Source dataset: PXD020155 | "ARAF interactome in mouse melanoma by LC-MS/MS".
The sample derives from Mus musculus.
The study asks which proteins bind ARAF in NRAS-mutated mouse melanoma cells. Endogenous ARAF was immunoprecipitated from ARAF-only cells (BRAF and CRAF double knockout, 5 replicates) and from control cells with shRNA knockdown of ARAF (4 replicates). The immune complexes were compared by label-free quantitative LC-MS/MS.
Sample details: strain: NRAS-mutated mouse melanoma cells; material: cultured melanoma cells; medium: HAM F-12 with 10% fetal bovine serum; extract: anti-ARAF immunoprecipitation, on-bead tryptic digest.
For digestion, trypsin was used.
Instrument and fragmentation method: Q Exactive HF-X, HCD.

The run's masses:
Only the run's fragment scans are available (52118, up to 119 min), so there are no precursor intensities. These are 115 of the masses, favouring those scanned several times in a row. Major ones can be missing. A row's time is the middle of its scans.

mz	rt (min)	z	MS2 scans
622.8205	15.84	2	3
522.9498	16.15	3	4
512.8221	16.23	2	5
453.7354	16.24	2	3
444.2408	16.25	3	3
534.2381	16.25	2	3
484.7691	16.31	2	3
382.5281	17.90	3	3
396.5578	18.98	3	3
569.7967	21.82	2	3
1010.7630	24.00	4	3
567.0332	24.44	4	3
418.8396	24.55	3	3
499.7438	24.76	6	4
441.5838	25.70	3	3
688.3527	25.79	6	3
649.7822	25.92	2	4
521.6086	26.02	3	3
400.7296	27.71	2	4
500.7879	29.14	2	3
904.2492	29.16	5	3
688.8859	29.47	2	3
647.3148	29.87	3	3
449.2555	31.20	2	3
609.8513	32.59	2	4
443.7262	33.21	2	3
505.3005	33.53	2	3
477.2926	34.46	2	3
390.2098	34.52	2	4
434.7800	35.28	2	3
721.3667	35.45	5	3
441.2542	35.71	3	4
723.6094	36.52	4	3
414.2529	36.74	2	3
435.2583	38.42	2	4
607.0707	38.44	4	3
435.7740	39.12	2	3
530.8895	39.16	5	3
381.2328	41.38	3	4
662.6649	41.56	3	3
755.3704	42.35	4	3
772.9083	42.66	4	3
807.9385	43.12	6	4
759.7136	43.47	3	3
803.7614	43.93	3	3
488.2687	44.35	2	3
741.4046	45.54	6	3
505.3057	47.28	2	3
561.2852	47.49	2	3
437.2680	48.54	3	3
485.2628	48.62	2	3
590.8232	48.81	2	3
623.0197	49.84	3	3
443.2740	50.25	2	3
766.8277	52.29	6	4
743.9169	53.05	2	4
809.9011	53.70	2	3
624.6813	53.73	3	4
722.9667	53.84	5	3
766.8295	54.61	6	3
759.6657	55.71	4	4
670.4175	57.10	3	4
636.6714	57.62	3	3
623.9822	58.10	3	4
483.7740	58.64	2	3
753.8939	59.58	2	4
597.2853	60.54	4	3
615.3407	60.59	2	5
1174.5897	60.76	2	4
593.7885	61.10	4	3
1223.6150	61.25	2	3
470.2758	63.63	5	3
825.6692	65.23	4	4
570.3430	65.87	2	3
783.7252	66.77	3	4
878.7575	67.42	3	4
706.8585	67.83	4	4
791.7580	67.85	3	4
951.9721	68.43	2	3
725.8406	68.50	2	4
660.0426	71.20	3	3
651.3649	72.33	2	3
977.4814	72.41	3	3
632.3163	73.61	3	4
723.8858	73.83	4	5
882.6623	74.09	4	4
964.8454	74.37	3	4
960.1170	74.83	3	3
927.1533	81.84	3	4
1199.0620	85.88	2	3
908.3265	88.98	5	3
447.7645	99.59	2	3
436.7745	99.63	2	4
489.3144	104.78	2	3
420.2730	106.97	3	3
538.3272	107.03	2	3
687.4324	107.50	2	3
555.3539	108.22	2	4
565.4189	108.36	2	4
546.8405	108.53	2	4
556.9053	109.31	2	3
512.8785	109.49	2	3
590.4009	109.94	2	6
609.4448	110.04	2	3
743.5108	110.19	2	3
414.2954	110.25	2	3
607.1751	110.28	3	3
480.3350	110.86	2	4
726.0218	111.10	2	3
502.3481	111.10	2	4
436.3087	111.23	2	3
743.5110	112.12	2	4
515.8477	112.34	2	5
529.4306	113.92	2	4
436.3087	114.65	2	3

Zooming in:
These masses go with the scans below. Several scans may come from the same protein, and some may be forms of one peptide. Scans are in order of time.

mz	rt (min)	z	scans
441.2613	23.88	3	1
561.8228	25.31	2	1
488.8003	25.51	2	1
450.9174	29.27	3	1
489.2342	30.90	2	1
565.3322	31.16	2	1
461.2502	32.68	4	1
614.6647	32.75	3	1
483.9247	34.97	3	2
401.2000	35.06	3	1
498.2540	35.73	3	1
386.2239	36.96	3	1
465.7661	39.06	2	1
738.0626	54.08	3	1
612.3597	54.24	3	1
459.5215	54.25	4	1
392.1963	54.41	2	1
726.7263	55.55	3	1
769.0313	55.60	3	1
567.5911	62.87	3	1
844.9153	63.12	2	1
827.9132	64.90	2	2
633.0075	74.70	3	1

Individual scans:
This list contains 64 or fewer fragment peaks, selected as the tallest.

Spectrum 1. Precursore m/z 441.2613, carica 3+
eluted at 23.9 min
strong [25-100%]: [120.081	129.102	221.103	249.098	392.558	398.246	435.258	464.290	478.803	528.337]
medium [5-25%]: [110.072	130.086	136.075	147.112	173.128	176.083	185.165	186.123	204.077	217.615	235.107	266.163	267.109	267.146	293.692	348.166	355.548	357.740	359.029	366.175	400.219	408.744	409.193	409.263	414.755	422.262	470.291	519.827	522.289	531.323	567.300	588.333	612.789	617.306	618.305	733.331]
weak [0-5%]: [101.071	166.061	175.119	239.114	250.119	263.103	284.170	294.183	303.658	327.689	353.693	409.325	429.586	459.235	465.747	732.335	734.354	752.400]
Top hit: EHVIEALRRAK
Estimated probability: 0.99
Alternatives: n/a
From: Large ribosomal subunit protein uL16 (Rpl10, Q6ZWV3) (or a close relative)
What each peak is: 528.337 is y(9)²⁺, 249.098 is b(2)-H2O, 435.258 is parent-H2O³⁺, 129.102 is y(1)-H2O, 478.803 is y(8)²⁺, 398.246 is y(10)³⁺, 110.072 is imm. H, 267.109 is b(2), 147.112 is y(1), 357.740 is y(6)²⁺, 422.262 is y(7)²⁺, 348.166 is b(3)-H2O, 130.086 is y(1)-NH3, 588.333 is b(10)²⁺, 470.291 is y(8)-NH3²⁺, 519.827 is y(9)-NH3²⁺, 366.175 is b(3), 239.114 is a(2)

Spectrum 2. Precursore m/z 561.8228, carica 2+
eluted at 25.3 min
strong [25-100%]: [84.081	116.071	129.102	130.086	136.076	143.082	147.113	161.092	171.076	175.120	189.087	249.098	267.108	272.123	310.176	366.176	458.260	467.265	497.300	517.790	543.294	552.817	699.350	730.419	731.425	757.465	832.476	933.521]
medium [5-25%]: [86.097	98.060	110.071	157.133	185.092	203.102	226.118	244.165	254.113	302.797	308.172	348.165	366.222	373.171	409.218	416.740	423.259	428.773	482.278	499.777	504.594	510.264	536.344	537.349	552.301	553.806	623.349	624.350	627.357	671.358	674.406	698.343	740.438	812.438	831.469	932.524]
Against scan 1, the neutral mass is about 199.13 Da lighter. The peaks in common include that scan's b(2) and b(3). Shifted by that mass, divided by the ion's charge: that scan's y(9)²⁺ to 428.773 (y(7)²⁺ here).
Top hit: EHVIEALRR
Estimated probability: 0.98
Alternatives: n/a
From: Large ribosomal subunit protein uL16 (Rpl10, Q6ZWV3) (or a close relative)
What each peak is: 552.817 is parent-H2O²⁺, 267.108 is b(2), 175.120 is y(1), 497.300 is y(8)²⁺, 366.176 is b(3), 249.098 is b(2)-H2O, 757.465 is y(6), 110.071 is imm. H, 86.097 is imm. L/I, 348.165 is b(3)-H2O, 740.438 is y(6)-NH3, 428.773 is y(7)²⁺, 627.357 is y(5)-NH3
Likely also present: STTTGHLIYK, 2+, precursor 560.80. Ions: 147.113 is y(1), 189.087 is b(2), 310.176 is y(2), 423.259 is y(3), 536.344 is y(4), 698.343 is b(7), 730.419 is y(6), 831.469 is y(7), 932.524 is y(8)

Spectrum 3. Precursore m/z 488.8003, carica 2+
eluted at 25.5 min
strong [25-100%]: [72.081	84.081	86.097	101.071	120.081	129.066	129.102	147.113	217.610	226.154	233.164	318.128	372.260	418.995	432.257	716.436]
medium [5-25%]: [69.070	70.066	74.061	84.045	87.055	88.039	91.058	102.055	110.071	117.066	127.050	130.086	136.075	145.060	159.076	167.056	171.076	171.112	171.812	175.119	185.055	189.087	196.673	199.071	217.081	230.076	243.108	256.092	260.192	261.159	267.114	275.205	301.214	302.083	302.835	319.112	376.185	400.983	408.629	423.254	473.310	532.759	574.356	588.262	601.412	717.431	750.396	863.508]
Top hit: IFDLGRKK
Estimated probability: 0.80
Alternatives: other (confidence 0.20)
From: Large ribosomal subunit protein uL16 (Rpl10, Q6ZWV3) (or a close relative), if the peptide is right
What each peak is: 86.097 is imm. L/I, 129.102 is y(1)-H2O, 233.164 is a(2), 716.436 is y(6), 120.081 is imm. F, 147.113 is y(1), 432.257 is y(7)²⁺, 84.081 is imm. K-NH3, 601.412 is y(5), 130.086 is y(1)-NH3, 88.039 is imm. D, 261.159 is b(2), 376.185 is b(3), 863.508 is y(7), 275.205 is y(2), 423.254 is y(7)-H2O²⁺

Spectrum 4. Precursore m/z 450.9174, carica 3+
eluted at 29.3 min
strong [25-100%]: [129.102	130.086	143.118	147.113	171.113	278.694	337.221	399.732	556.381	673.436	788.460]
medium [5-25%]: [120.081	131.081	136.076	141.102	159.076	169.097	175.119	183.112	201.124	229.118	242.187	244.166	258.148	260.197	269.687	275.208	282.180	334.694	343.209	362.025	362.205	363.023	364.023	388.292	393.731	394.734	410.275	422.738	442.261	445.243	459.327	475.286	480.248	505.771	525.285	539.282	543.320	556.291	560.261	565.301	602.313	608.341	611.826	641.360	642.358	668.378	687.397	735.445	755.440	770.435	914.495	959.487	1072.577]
Top hit: KLREDSFLGSAK
Estimated probability: 0.99
Alternatives: n/a
From: HMG box transcription factor BBX (Bbx, Q8VBW5)
What each peak is: 129.102 is y(1)-H2O, 147.113 is y(1), 130.086 is y(1)-NH3, 201.124 is y(2)-NH3, 642.358 is b(5), 611.826 is y(11)²⁺, 362.205 is y(4), 242.187 is b(2), 120.081 is imm. F, 445.243 is parent-NH3³⁺, 475.286 is y(5)

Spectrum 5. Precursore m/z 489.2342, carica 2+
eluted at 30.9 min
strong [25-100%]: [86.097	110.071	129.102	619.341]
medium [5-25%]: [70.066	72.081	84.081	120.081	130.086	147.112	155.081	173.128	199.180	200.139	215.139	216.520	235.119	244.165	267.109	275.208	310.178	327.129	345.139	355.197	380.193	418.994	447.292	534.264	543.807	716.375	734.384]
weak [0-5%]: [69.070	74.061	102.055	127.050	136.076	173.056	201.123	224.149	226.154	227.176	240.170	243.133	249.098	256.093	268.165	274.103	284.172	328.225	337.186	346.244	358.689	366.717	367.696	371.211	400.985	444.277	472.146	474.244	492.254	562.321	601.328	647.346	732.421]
Top hit: GDVDM(ox)SLPK
Estimated probability: 0.30
Alternatives: GDM(ox)DVTVPK (confidence 0.25); other (confidence 0.45)
The evidence is split between these peptides.
From: AHNAK nucleoprotein (Ahnak, E9Q616), if the peptide is right
What each peak is (first sequence): 86.097 is imm. L/I, 129.102 is y(1)-H2O, 244.165 is y(2), 84.081 is imm. K-NH3, 147.112 is y(1), 70.066 is imm. P, 130.086 is y(1)-NH3, 72.081 is imm. V, 173.056 is b(2), 444.277 is y(4), 226.154 is y(2)-H2O
Likely also present: IEHPGLSIGDTAKK, 3+, precursor 489.27. Ions: 243.133 is b(2), 275.208 is y(2), 346.244 is y(3), 380.193 is b(3), 447.292 is y(4), 534.264 is b(5), 562.321 is y(5), 619.341 is y(6), 732.421 is y(7), 734.384 is b(7)

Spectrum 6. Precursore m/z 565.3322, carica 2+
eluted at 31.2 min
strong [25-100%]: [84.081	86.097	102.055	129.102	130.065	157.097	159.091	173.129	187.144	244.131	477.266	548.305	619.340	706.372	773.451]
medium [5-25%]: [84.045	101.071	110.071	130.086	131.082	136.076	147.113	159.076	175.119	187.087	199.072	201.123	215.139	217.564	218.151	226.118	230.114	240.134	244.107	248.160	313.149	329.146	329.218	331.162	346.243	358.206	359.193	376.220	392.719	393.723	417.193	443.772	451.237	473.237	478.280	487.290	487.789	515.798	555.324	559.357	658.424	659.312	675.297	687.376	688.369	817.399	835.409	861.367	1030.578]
Top hit: VGSLDVNVKAK
Estimated probability: 0.99
Alternatives: n/a
From: AHNAK nucleoprotein (Ahnak, E9Q616)
What each peak is: 129.102 is a(2), 773.451 is y(7), 84.081 is imm. K-NH3, 86.097 is imm. L/I, 157.097 is b(2), 244.131 is b(3), 147.113 is y(1), 658.424 is y(6), 515.798 is y(10)²⁺, 346.243 is y(3), 559.357 is y(5), 226.118 is b(3)-H2O, 130.086 is y(1)-NH3, 201.123 is y(2)-NH3, 218.151 is y(2), 329.146 is DVN internal, 487.789 is y(9)²⁺ iso1, 478.280 is y(9)-H2O²⁺, 443.772 is y(8)²⁺, 487.290 is y(9)²⁺, 329.218 is y(3)-NH3

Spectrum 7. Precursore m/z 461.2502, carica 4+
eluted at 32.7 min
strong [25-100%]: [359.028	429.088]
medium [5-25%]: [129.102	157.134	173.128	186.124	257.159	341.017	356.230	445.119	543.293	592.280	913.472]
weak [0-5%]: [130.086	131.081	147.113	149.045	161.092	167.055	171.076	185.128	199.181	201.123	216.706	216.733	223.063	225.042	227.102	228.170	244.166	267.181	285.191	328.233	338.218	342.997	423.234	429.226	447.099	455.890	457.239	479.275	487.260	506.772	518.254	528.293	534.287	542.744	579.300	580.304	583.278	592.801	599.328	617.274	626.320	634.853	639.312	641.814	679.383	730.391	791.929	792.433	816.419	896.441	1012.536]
Top hit: TSAPEVKGDVKGPQMAVK
Estimated probability: 0.60
Alternatives: other (confidence 0.40)
From: AHNAK nucleoprotein (Ahnak, E9Q616), if the peptide is right
What each peak is: 129.102 is y(1)-H2O, 528.293 is y(15)³⁺, 147.113 is y(1), 730.391 is y(7), 171.076 is b(2)-H2O, 792.433 is y(15)²⁺ iso1, 161.092 is a(2), 479.275 is y(9)²⁺, 791.929 is y(15)²⁺, 130.086 is y(1)-NH3, 228.170 is y(2)-H2O

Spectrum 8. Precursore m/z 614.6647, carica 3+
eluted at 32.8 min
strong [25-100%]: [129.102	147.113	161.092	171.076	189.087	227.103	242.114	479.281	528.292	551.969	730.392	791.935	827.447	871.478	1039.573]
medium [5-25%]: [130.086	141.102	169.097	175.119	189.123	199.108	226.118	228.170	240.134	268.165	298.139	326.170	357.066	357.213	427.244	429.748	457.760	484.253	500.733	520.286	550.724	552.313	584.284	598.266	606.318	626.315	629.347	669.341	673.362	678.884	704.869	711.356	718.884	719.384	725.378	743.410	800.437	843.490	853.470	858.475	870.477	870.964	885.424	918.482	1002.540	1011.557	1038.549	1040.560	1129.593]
Top hit: TSAPEVKGDVKGPQMAVK
Estimated probability: 0.99
Alternatives: n/a
From: AHNAK nucleoprotein (Ahnak, E9Q616)
What each peak is: 791.935 is y(15)²⁺, 129.102 is y(1)-H2O, 171.076 is b(2)-H2O, 730.392 is y(7), 528.292 is y(15)³⁺, 242.114 is b(3)-H2O, 479.281 is y(9)²⁺, 147.113 is y(1), 827.447 is y(16)²⁺, 189.087 is b(2), 551.969 is y(16)³⁺, 227.103 is PE internal, 161.092 is a(2), 1129.593 is y(11), 885.424 is b(9), 678.884 is y(13)²⁺, 130.086 is y(1)-NH3, 626.315 is PEVKGD internal, 326.170 is PEV internal, 169.097 is AP internal, 870.964 is y(17)²⁺, 357.213 is EVK internal, 858.475 is y(8), 429.748 is y(8)²⁺, 629.347 is y(12)²⁺, 743.410 is y(14)²⁺, 673.362 is y(6), 199.108 is PE-CO internal, 141.102 is AP-CO internal, 228.170 is y(2)-H2O, 298.139 is APE internal, 226.118 is PQ internal

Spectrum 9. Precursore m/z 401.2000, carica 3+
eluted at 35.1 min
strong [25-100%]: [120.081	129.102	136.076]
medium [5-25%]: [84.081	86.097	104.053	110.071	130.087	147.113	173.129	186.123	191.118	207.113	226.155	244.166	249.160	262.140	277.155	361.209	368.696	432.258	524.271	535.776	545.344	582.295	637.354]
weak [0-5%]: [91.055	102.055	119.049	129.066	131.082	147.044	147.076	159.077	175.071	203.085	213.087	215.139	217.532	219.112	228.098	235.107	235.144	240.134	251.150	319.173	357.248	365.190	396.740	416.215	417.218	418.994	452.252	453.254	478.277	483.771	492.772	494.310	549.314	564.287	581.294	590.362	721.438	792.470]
Top hit: MPDMHFKAPK
Estimated probability: 0.90
Alternatives: n/a
From: AHNAK nucleoprotein (Ahnak, E9Q616)
What each peak is: 129.102 is y(1)-H2O, 120.081 is imm. F, 244.166 is y(2), 147.113 is y(1), 104.053 is imm. M, 84.081 is imm. K-NH3, 130.087 is y(1)-NH3, 110.071 is imm. H, 535.776 is y(9)²⁺, 226.155 is y(2)-H2O, 590.362 is y(5)

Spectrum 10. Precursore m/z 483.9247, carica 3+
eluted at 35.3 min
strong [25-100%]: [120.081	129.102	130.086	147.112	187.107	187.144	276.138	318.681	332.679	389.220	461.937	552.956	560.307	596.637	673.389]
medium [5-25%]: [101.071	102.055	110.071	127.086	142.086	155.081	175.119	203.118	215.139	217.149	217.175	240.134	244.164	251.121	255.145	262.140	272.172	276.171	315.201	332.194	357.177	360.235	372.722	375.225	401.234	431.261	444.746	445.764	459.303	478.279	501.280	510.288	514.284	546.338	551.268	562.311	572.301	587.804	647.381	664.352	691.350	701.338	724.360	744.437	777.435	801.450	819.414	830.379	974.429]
Top hit: FKM(ox)PEMNIKAPK
Estimated probability: 0.90
Alternatives: n/a
From: AHNAK nucleoprotein (Ahnak, E9Q616)
What each peak is: 129.102 is y(1)-H2O, 120.081 is imm. F, 147.112 is y(1), 130.086 is y(1)-NH3, 102.055 is imm. E, 244.164 is y(2), 801.450 is y(7), 276.171 is b(2), 587.804 is y(10)²⁺, 401.234 is y(7)²⁺, 514.284 is y(9)²⁺, 830.379 is b(7)-CH4SO, 315.201 is y(3)
Likely also present: HREQLLIEVGQK, 3+, precursor 483.94. Ions: 332.194 is y(3), 431.261 is y(4), 551.268 is b(4), 664.352 is b(5), 673.389 is y(6), 777.435 is b(6)

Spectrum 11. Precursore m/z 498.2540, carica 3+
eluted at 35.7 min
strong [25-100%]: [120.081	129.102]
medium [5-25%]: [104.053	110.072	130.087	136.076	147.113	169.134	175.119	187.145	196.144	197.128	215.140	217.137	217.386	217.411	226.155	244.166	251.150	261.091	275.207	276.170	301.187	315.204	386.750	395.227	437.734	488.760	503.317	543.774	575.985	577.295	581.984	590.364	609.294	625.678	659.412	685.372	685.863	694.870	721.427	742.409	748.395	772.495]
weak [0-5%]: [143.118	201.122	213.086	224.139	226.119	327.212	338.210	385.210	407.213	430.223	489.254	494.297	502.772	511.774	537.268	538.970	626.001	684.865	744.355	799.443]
Against scan 9, the neutral mass is about 291.16 Da heavier. The peaks in common include that scan's y(1), y(2) and y(5).
Top hit: FKMPDM(ox)HFKAPK
Estimated probability: 0.99
Alternatives: n/a
From: AHNAK nucleoprotein (Ahnak, E9Q616)
What each peak is: 129.102 is y(1)-H2O, 120.081 is imm. F, 147.113 is y(1), 244.166 is y(2), 110.072 is imm. H, 130.087 is y(1)-NH3, 543.774 is y(9)²⁺, 276.170 is b(2), 577.295 is y(10)-CH4SO²⁺, 609.294 is y(10)²⁺, 226.155 is y(2)-H2O, 315.204 is y(3), 590.364 is y(5), 104.053 is imm. M, 437.734 is y(7)²⁺, 511.774 is y(9)-CH4SO²⁺, 407.213 is b(3)

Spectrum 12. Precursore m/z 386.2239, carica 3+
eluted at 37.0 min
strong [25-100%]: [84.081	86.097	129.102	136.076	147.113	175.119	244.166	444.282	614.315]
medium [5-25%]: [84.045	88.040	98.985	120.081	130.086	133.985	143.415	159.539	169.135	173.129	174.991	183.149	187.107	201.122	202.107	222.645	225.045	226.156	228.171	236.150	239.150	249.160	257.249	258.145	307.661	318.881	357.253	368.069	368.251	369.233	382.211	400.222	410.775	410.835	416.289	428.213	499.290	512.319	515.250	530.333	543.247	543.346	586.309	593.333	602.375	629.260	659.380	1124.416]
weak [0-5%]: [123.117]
Top hit: VKGDVDVSLPK
Estimated probability: 0.85
Alternatives: VKGDVDVTVPK (confidence 0.10)
The evidence is split between these peptides.
From: AHNAK nucleoprotein (Ahnak, E9Q616)
What each peak is (first sequence): 244.166 is y(2), 129.102 is y(1)-H2O, 86.097 is imm. L/I, 84.081 is imm. K-NH3, 444.282 is y(4), 147.113 is y(1), 614.315 is b(6), 400.222 is b(4), 226.156 is y(2)-H2O, 130.086 is y(1)-NH3, 543.346 is y(5), 88.040 is imm. D, 228.171 is b(2), 499.290 is b(5), 307.661 is b(6)²⁺, 222.645 is y(4)²⁺, 382.211 is b(4)-H2O, 357.253 is y(3)

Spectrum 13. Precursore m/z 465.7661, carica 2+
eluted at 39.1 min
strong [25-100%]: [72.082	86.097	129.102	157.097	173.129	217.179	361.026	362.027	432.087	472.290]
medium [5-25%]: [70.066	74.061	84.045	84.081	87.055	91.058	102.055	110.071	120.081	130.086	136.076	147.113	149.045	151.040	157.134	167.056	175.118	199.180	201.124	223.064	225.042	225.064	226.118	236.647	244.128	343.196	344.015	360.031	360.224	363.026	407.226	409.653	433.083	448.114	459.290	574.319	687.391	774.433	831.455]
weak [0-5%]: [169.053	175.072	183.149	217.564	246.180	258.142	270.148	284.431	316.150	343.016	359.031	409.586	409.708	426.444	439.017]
Relative to scan 6, this peptide measures about 199.13 Da lighter. The peaks in common include scan 6's b(2), b(3) and y(1). Shifted by that mass: that scan's y(5) to 360.224 (y(3) here), y(6) to 459.290 (y(4) here), y(7) to 574.319 (y(5) here).
Top hit: VGSLDVNVK
Estimated probability: 0.99
Alternatives: n/a
From: AHNAK nucleoprotein (Ahnak, E9Q616)
What each peak is: 72.082 is imm. V, 86.097 is imm. L/I, 129.102 is a(2), 157.097 is b(2), 84.081 is imm. K-NH3, 147.113 is y(1), 831.455 is y(8), 574.319 is y(5), 459.290 is y(4), 130.086 is y(1)-NH3, 360.224 is y(3), 244.128 is b(3), 87.055 is imm. N, 687.391 is y(6), 407.226 is y(8)-H2O²⁺, 226.118 is b(3)-H2O, 774.433 is y(7), 343.196 is y(3)-NH3, 258.142 is GSL internal, 316.150 is SLD internal, 246.180 is y(2)

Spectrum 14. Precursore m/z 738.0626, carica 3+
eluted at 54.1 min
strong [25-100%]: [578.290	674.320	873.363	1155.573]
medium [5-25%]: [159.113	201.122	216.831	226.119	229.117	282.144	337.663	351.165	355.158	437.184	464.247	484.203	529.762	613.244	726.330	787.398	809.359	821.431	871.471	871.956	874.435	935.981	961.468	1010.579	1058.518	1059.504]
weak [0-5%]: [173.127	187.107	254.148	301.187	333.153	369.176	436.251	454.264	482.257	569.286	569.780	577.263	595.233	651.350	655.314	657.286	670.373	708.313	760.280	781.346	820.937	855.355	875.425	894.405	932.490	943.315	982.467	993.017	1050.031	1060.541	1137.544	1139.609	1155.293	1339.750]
Top hit: LDIETSDVSLEGPEGKLKGPK
Estimated probability: 0.90
Alternatives: n/a
From: AHNAK nucleoprotein (Ahnak, E9Q616)
What each peak is: 871.471 is y(17)²⁺, 229.117 is b(2), 201.122 is a(2), 935.981 is y(18)²⁺, 1010.579 is y(10), 301.187 is y(3), 1339.750 is y(13), 820.937 is y(16)²⁺, 1050.031 is y(20)²⁺, 670.373 is y(13)²⁺
Likely also present: SVPQEEEIM(ox)PPSSLPSNNSR, 3+, precursor 738.68. Ions: 187.107 is b(2), 577.263 is y(5), 674.320 is y(6), 787.398 is y(7), 874.435 is y(8), 961.468 is y(9), 1058.518 is y(10), 1155.573 is y(11)

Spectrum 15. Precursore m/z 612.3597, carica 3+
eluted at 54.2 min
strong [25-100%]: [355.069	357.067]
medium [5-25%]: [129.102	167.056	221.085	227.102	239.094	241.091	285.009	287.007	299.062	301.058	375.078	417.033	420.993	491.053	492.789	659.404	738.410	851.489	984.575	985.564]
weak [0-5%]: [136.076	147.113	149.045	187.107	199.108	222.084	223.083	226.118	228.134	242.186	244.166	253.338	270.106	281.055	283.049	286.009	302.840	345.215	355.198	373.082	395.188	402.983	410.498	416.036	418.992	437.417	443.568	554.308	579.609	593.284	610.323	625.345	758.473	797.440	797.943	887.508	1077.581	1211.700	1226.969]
Top hit: LKGPDINLPEVSVKTPK
Estimated probability: 0.99
Alternatives: n/a
From: AHNAK nucleoprotein (Ahnak, E9Q616)
What each peak is: 129.102 is y(1)-H2O, 984.575 is y(9), 738.410 is b(7), 492.789 is y(9)²⁺, 659.404 is y(6), 851.489 is b(8), 758.473 is y(7), 797.943 is y(15)²⁺ iso1, 345.215 is y(3), 887.508 is y(8), 1077.581 is b(10), 797.440 is y(15)²⁺, 242.186 is b(2), 244.166 is y(2), 1211.700 is y(11), 147.113 is y(1)

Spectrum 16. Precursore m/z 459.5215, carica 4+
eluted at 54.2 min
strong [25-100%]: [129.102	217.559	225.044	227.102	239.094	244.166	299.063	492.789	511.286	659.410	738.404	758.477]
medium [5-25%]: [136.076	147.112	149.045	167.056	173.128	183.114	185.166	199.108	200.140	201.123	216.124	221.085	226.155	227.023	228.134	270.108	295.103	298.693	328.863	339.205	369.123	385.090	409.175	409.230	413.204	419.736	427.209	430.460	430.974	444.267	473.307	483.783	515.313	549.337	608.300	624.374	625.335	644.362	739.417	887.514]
Same neutral mass as scan 15, in a different charge state and at about the same time. The peaks in common include that scan's b(7), y(1), y(2), y(6), y(7), y(8) and y(9)²⁺.
Top hit: LKGPDINLPEVSVKTPK
Estimated probability: 0.99
Alternatives: n/a
From: AHNAK nucleoprotein (Ahnak, E9Q616)
What each peak is: 492.789 is y(9)²⁺, 738.404 is b(7), 129.102 is y(1)-H2O, 758.477 is y(7), 659.410 is y(6), 244.166 is y(2), 511.286 is b(5), 887.514 is y(8), 147.112 is y(1), 270.108 is GPD internal, 483.783 is y(9)-H2O²⁺, 328.863 is y(9)³⁺, 624.374 is b(6), 473.307 is y(4), 444.267 is y(8)²⁺, 413.204 is PEVS internal, 549.337 is y(10)²⁺, 226.155 is y(2)-H2O

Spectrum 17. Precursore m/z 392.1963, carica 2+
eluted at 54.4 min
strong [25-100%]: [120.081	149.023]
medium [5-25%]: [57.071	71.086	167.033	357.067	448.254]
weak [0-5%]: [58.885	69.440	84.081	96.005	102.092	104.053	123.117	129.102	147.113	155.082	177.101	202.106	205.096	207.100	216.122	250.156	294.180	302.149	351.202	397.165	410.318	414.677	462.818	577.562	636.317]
Top hit: FGMPGFK
Estimated probability: 0.95
Alternatives: n/a
From: AHNAK nucleoprotein (Ahnak, E9Q616)
What each peak is: 120.081 is imm. F, 448.254 is y(4), 104.053 is imm. M, 205.096 is b(2), 147.113 is y(1), 636.317 is y(6), 294.180 is y(2), 177.101 is a(2), 351.202 is y(3), 129.102 is y(1)-H2O, 302.149 is PGF internal, 84.081 is imm. K-NH3

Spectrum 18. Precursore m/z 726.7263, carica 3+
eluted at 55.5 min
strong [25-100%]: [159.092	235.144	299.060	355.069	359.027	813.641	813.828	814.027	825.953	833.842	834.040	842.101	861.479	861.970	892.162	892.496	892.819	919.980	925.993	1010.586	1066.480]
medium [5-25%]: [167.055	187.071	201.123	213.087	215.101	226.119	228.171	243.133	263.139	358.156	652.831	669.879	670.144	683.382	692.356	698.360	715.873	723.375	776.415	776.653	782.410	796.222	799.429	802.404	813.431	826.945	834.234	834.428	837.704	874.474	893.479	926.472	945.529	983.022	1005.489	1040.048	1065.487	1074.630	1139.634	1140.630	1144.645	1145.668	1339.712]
Top hit: VDIEAPDVSIEGPEGKLKGPK
Estimated probability: 0.90
Alternatives: n/a
From: AHNAK nucleoprotein (Ahnak, E9Q616)
What each peak is: 825.953 is y(16)²⁺, 861.479 is y(17)²⁺, 925.993 is y(18)²⁺, 1010.586 is y(10), 1140.630 is y(11) iso1, 1139.634 is y(11), 1040.048 is y(20)²⁺, 215.101 is b(2)

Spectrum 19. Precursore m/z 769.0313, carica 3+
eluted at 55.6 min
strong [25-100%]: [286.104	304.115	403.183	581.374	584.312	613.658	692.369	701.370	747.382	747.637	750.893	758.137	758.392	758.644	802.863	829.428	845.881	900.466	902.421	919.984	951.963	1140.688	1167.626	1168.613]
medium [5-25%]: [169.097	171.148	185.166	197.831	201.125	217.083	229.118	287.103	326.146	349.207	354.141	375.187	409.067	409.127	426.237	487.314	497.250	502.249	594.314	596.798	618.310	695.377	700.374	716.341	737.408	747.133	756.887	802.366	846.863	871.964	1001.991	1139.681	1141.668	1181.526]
Top hit: SSEVVLSGDDEDYQRIYTTK
Estimated probability: 0.90
Alternatives: n/a
From: AHNAK nucleoprotein (Ahnak, E9Q616)
What each peak is: 902.421 is y(15)²⁺, 845.881 is y(14)²⁺, 304.115 is b(3), 286.104 is b(3)-H2O, 951.963 is y(16)²⁺, 403.183 is b(4), 802.863 is y(13)²⁺ iso1, 802.366 is y(13)²⁺, 502.249 is b(5), 594.314 is y(9)²⁺, 375.187 is a(4), 716.341 is y(11)²⁺, 349.207 is y(3)

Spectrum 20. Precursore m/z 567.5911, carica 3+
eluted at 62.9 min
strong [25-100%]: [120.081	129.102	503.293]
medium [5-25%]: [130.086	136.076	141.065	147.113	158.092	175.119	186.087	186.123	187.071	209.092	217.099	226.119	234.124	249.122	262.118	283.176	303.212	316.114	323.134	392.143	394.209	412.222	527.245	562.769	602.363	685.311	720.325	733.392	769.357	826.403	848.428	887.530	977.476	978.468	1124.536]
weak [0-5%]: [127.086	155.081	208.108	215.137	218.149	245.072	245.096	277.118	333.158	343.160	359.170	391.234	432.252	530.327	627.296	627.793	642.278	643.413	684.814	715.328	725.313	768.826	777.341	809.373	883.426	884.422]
Top hit: FNADEFEDMVAEKR
Estimated probability: 0.99
Alternatives: n/a
From: Large ribosomal subunit protein uL16 (Rpl10, Q6ZWV3)
What each peak is: 120.081 is imm. F, 503.293 is y(4), 848.428 is y(7), 262.118 is b(2), 303.212 is y(2), 733.392 is y(6), 977.476 is y(8), 1124.536 is y(9), 602.363 is y(5), 175.119 is y(1), 187.071 is AD internal, 186.087 is NA internal, 392.143 is DEF internal, 316.114 is ADE internal, 562.769 is y(9)²⁺, 720.325 is y(12)²⁺, 249.122 is EF-CO internal, 234.124 is a(2), 158.092 is y(1)-NH3, 432.252 is y(3), 684.814 is y(11)²⁺, 245.096 is b(2)-NH3, 777.341 is y(13)²⁺, 277.118 is EF internal, 333.158 is b(3), 627.296 is y(10)²⁺, 627.793 is y(10)²⁺ iso1, 768.826 is y(13)-NH3²⁺

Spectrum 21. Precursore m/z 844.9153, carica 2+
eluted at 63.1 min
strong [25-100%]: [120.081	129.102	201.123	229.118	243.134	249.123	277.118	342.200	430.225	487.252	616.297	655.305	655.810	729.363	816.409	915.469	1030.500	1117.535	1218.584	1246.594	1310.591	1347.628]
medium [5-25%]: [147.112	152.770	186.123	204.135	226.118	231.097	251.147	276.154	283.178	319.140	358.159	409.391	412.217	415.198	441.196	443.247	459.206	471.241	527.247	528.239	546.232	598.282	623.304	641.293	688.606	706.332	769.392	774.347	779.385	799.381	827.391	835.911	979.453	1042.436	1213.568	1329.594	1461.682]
Top hit: LDIETSDVSLEGPEGK
Estimated probability: 0.99
Alternatives: n/a
From: AHNAK nucleoprotein (Ahnak, E9Q616)
What each peak is: 487.252 is y(5), 129.102 is y(1)-H2O, 1218.584 is y(12), 816.409 is y(8), 1117.535 is y(11), 229.118 is b(2), 616.297 is y(6), 1347.628 is y(13), 430.225 is y(4), 915.469 is y(9), 342.200 is b(3), 1030.500 is y(10), 243.134 is IE internal, 201.123 is a(2), 835.911 is parent-H2O²⁺, 358.159 is DIE internal, 147.112 is y(1), 412.217 is y(4)-H2O, 204.135 is y(2), 443.247 is a(4), 186.123 is y(2)-H2O, 471.241 is b(4), 774.347 is b(7), 459.206 is DIET internal, 1329.594 is y(13)-H2O, 598.282 is y(6)-H2O, 231.097 is ET internal, 799.381 is y(8)-NH3

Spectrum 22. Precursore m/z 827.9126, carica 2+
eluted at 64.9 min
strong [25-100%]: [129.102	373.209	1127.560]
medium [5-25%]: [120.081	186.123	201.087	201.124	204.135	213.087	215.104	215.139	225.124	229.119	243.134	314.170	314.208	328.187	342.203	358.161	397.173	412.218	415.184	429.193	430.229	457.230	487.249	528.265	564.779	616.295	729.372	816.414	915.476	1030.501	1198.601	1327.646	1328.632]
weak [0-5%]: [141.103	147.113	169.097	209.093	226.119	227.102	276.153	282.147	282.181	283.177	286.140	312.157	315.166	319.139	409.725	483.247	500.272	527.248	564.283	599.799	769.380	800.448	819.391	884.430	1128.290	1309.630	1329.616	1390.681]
Relative to scan 18, this peptide measures about 523.35 Da lighter. Recurring here: that scan's b(2). Shifted by that mass, divided by the ion's charge: scan 18's y(10) to 487.249 (y(5) here), y(11) to 616.295 (y(6) here), y(16)²⁺ to 564.283 (y(11)²⁺ here), y(17)²⁺ to 599.799 (y(12)²⁺ here).
Top hit: VDIEAPDVSIEGPEGK
Estimated probability: 0.99
Alternatives: n/a
From: AHNAK nucleoprotein (Ahnak, E9Q616)
What each peak is: 1127.560 is y(11), 129.102 is y(1)-H2O, 1198.601 is y(12), 487.249 is y(5), 243.134 is IE internal, 616.295 is y(6), 816.414 is y(8), 215.104 is b(2), 328.187 is b(3), 358.161 is DIE internal, 1327.646 is y(13), 457.230 is b(4), 915.476 is y(9), 229.119 is DI internal, 201.124 is SI internal, 314.170 is IEA internal, 528.265 is b(5), 213.087 is PD internal, 204.135 is y(2), 215.139 is IE-CO internal, 225.124 is IE-H2O internal, 412.218 is y(4)-H2O, 430.229 is y(4), 186.123 is y(2)-H2O, 729.372 is y(7), 1030.501 is y(10), 201.087 is EA internal, 147.113 is y(1), 564.283 is y(11)²⁺, 1309.630 is y(13)-H2O, 769.380 is y(15)-H2O²⁺, 209.093 is PE-H2O internal, 227.102 is PE internal, 500.272 is a(5), 819.391 is parent-NH3²⁺, 169.097 is AP internal, 312.157 is PDV internal, 141.103 is AP-CO internal, 599.799 is y(12)²⁺, 315.166 is y(3)-H2O

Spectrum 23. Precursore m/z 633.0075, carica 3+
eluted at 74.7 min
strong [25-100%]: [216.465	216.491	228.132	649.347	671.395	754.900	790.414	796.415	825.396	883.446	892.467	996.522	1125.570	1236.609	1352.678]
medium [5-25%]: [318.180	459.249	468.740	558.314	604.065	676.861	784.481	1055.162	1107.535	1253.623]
Top hit: LGFAGVVQEISFGTTKDK
Estimated probability: 0.99
Alternatives: n/a
From: T-complex protein 1 subunit epsilon (Cct5, P80316)
What each peak is: 883.446 is y(8), 892.467 is y(17)²⁺, 790.414 is y(15)²⁺, 228.132 is VQ internal, 754.900 is y(14)²⁺, 1236.609 is y(11)-NH3, 649.347 is y(6), 996.522 is y(9), 1125.570 is y(10), 796.415 is y(7), 1253.623 is y(11), 318.180 is b(3)

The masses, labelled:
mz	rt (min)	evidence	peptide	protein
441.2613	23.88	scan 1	EHVIEALRRAK	Rpl10 (or a close relative)
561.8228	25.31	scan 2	EHVIEALRR	Rpl10 (or a close relative)
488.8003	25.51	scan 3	IFDLGRKK (uncertain)	Rpl10 (or a close relative), if the peptide is right
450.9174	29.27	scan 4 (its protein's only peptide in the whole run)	KLREDSFLGSAK	Bbx (rests on one peptide)
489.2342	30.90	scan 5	GDVDM(ox)SLPK (only a guess)	Ahnak, if the peptide is right
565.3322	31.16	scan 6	VGSLDVNVKAK	Ahnak
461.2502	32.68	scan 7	TSAPEVKGDVKGPQMAVK (uncertain)	Ahnak, if the peptide is right
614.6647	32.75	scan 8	TSAPEVKGDVKGPQMAVK	Ahnak
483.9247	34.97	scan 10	FKM(ox)PEMNIKAPK	Ahnak
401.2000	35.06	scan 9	MPDMHFKAPK	Ahnak
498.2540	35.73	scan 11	FKMPDM(ox)HFKAPK	Ahnak
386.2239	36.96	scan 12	VKGDVDVSLPK	Ahnak
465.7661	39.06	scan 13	VGSLDVNVK	Ahnak
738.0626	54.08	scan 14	LDIETSDVSLEGPEGKLKGPK	Ahnak
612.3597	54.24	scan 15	LKGPDINLPEVSVKTPK	Ahnak
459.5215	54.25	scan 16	LKGPDINLPEVSVKTPK	Ahnak
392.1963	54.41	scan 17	FGMPGFK	Ahnak
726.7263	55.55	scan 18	VDIEAPDVSIEGPEGKLKGPK	Ahnak
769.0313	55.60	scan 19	SSEVVLSGDDEDYQRIYTTK	Ahnak
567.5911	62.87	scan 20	FNADEFEDMVAEKR	Rpl10
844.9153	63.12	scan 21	LDIETSDVSLEGPEGK	Ahnak
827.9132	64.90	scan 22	VDIEAPDVSIEGPEGK	Ahnak
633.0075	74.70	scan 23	LGFAGVVQEISFGTTKDK	Cct5

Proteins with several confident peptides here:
- Scans 1, 2 and 20: 3 peptides of Large ribosomal subunit protein uL16 (Rpl10, Q6ZWV3). These scans cover residues 146-156 and 176-189 of its 214 residues. 2 of the peptides could also come from a close relative. Scan 3 may belong here too.
- Scans 6, 8, 9, 10, 11, 12, 13, 14, 15, 16, 17, 18, 19, 21 and 22: 14 peptides of AHNAK nucleoprotein (Ahnak, E9Q616). These scans cover residues 110-129, 255-265, 526-543, 681-697, 884-890, 1161-1193, 1308-1319, 1332-1342 and 1413-1433 of its 5656 residues. Scans 5 and 7 may belong here too.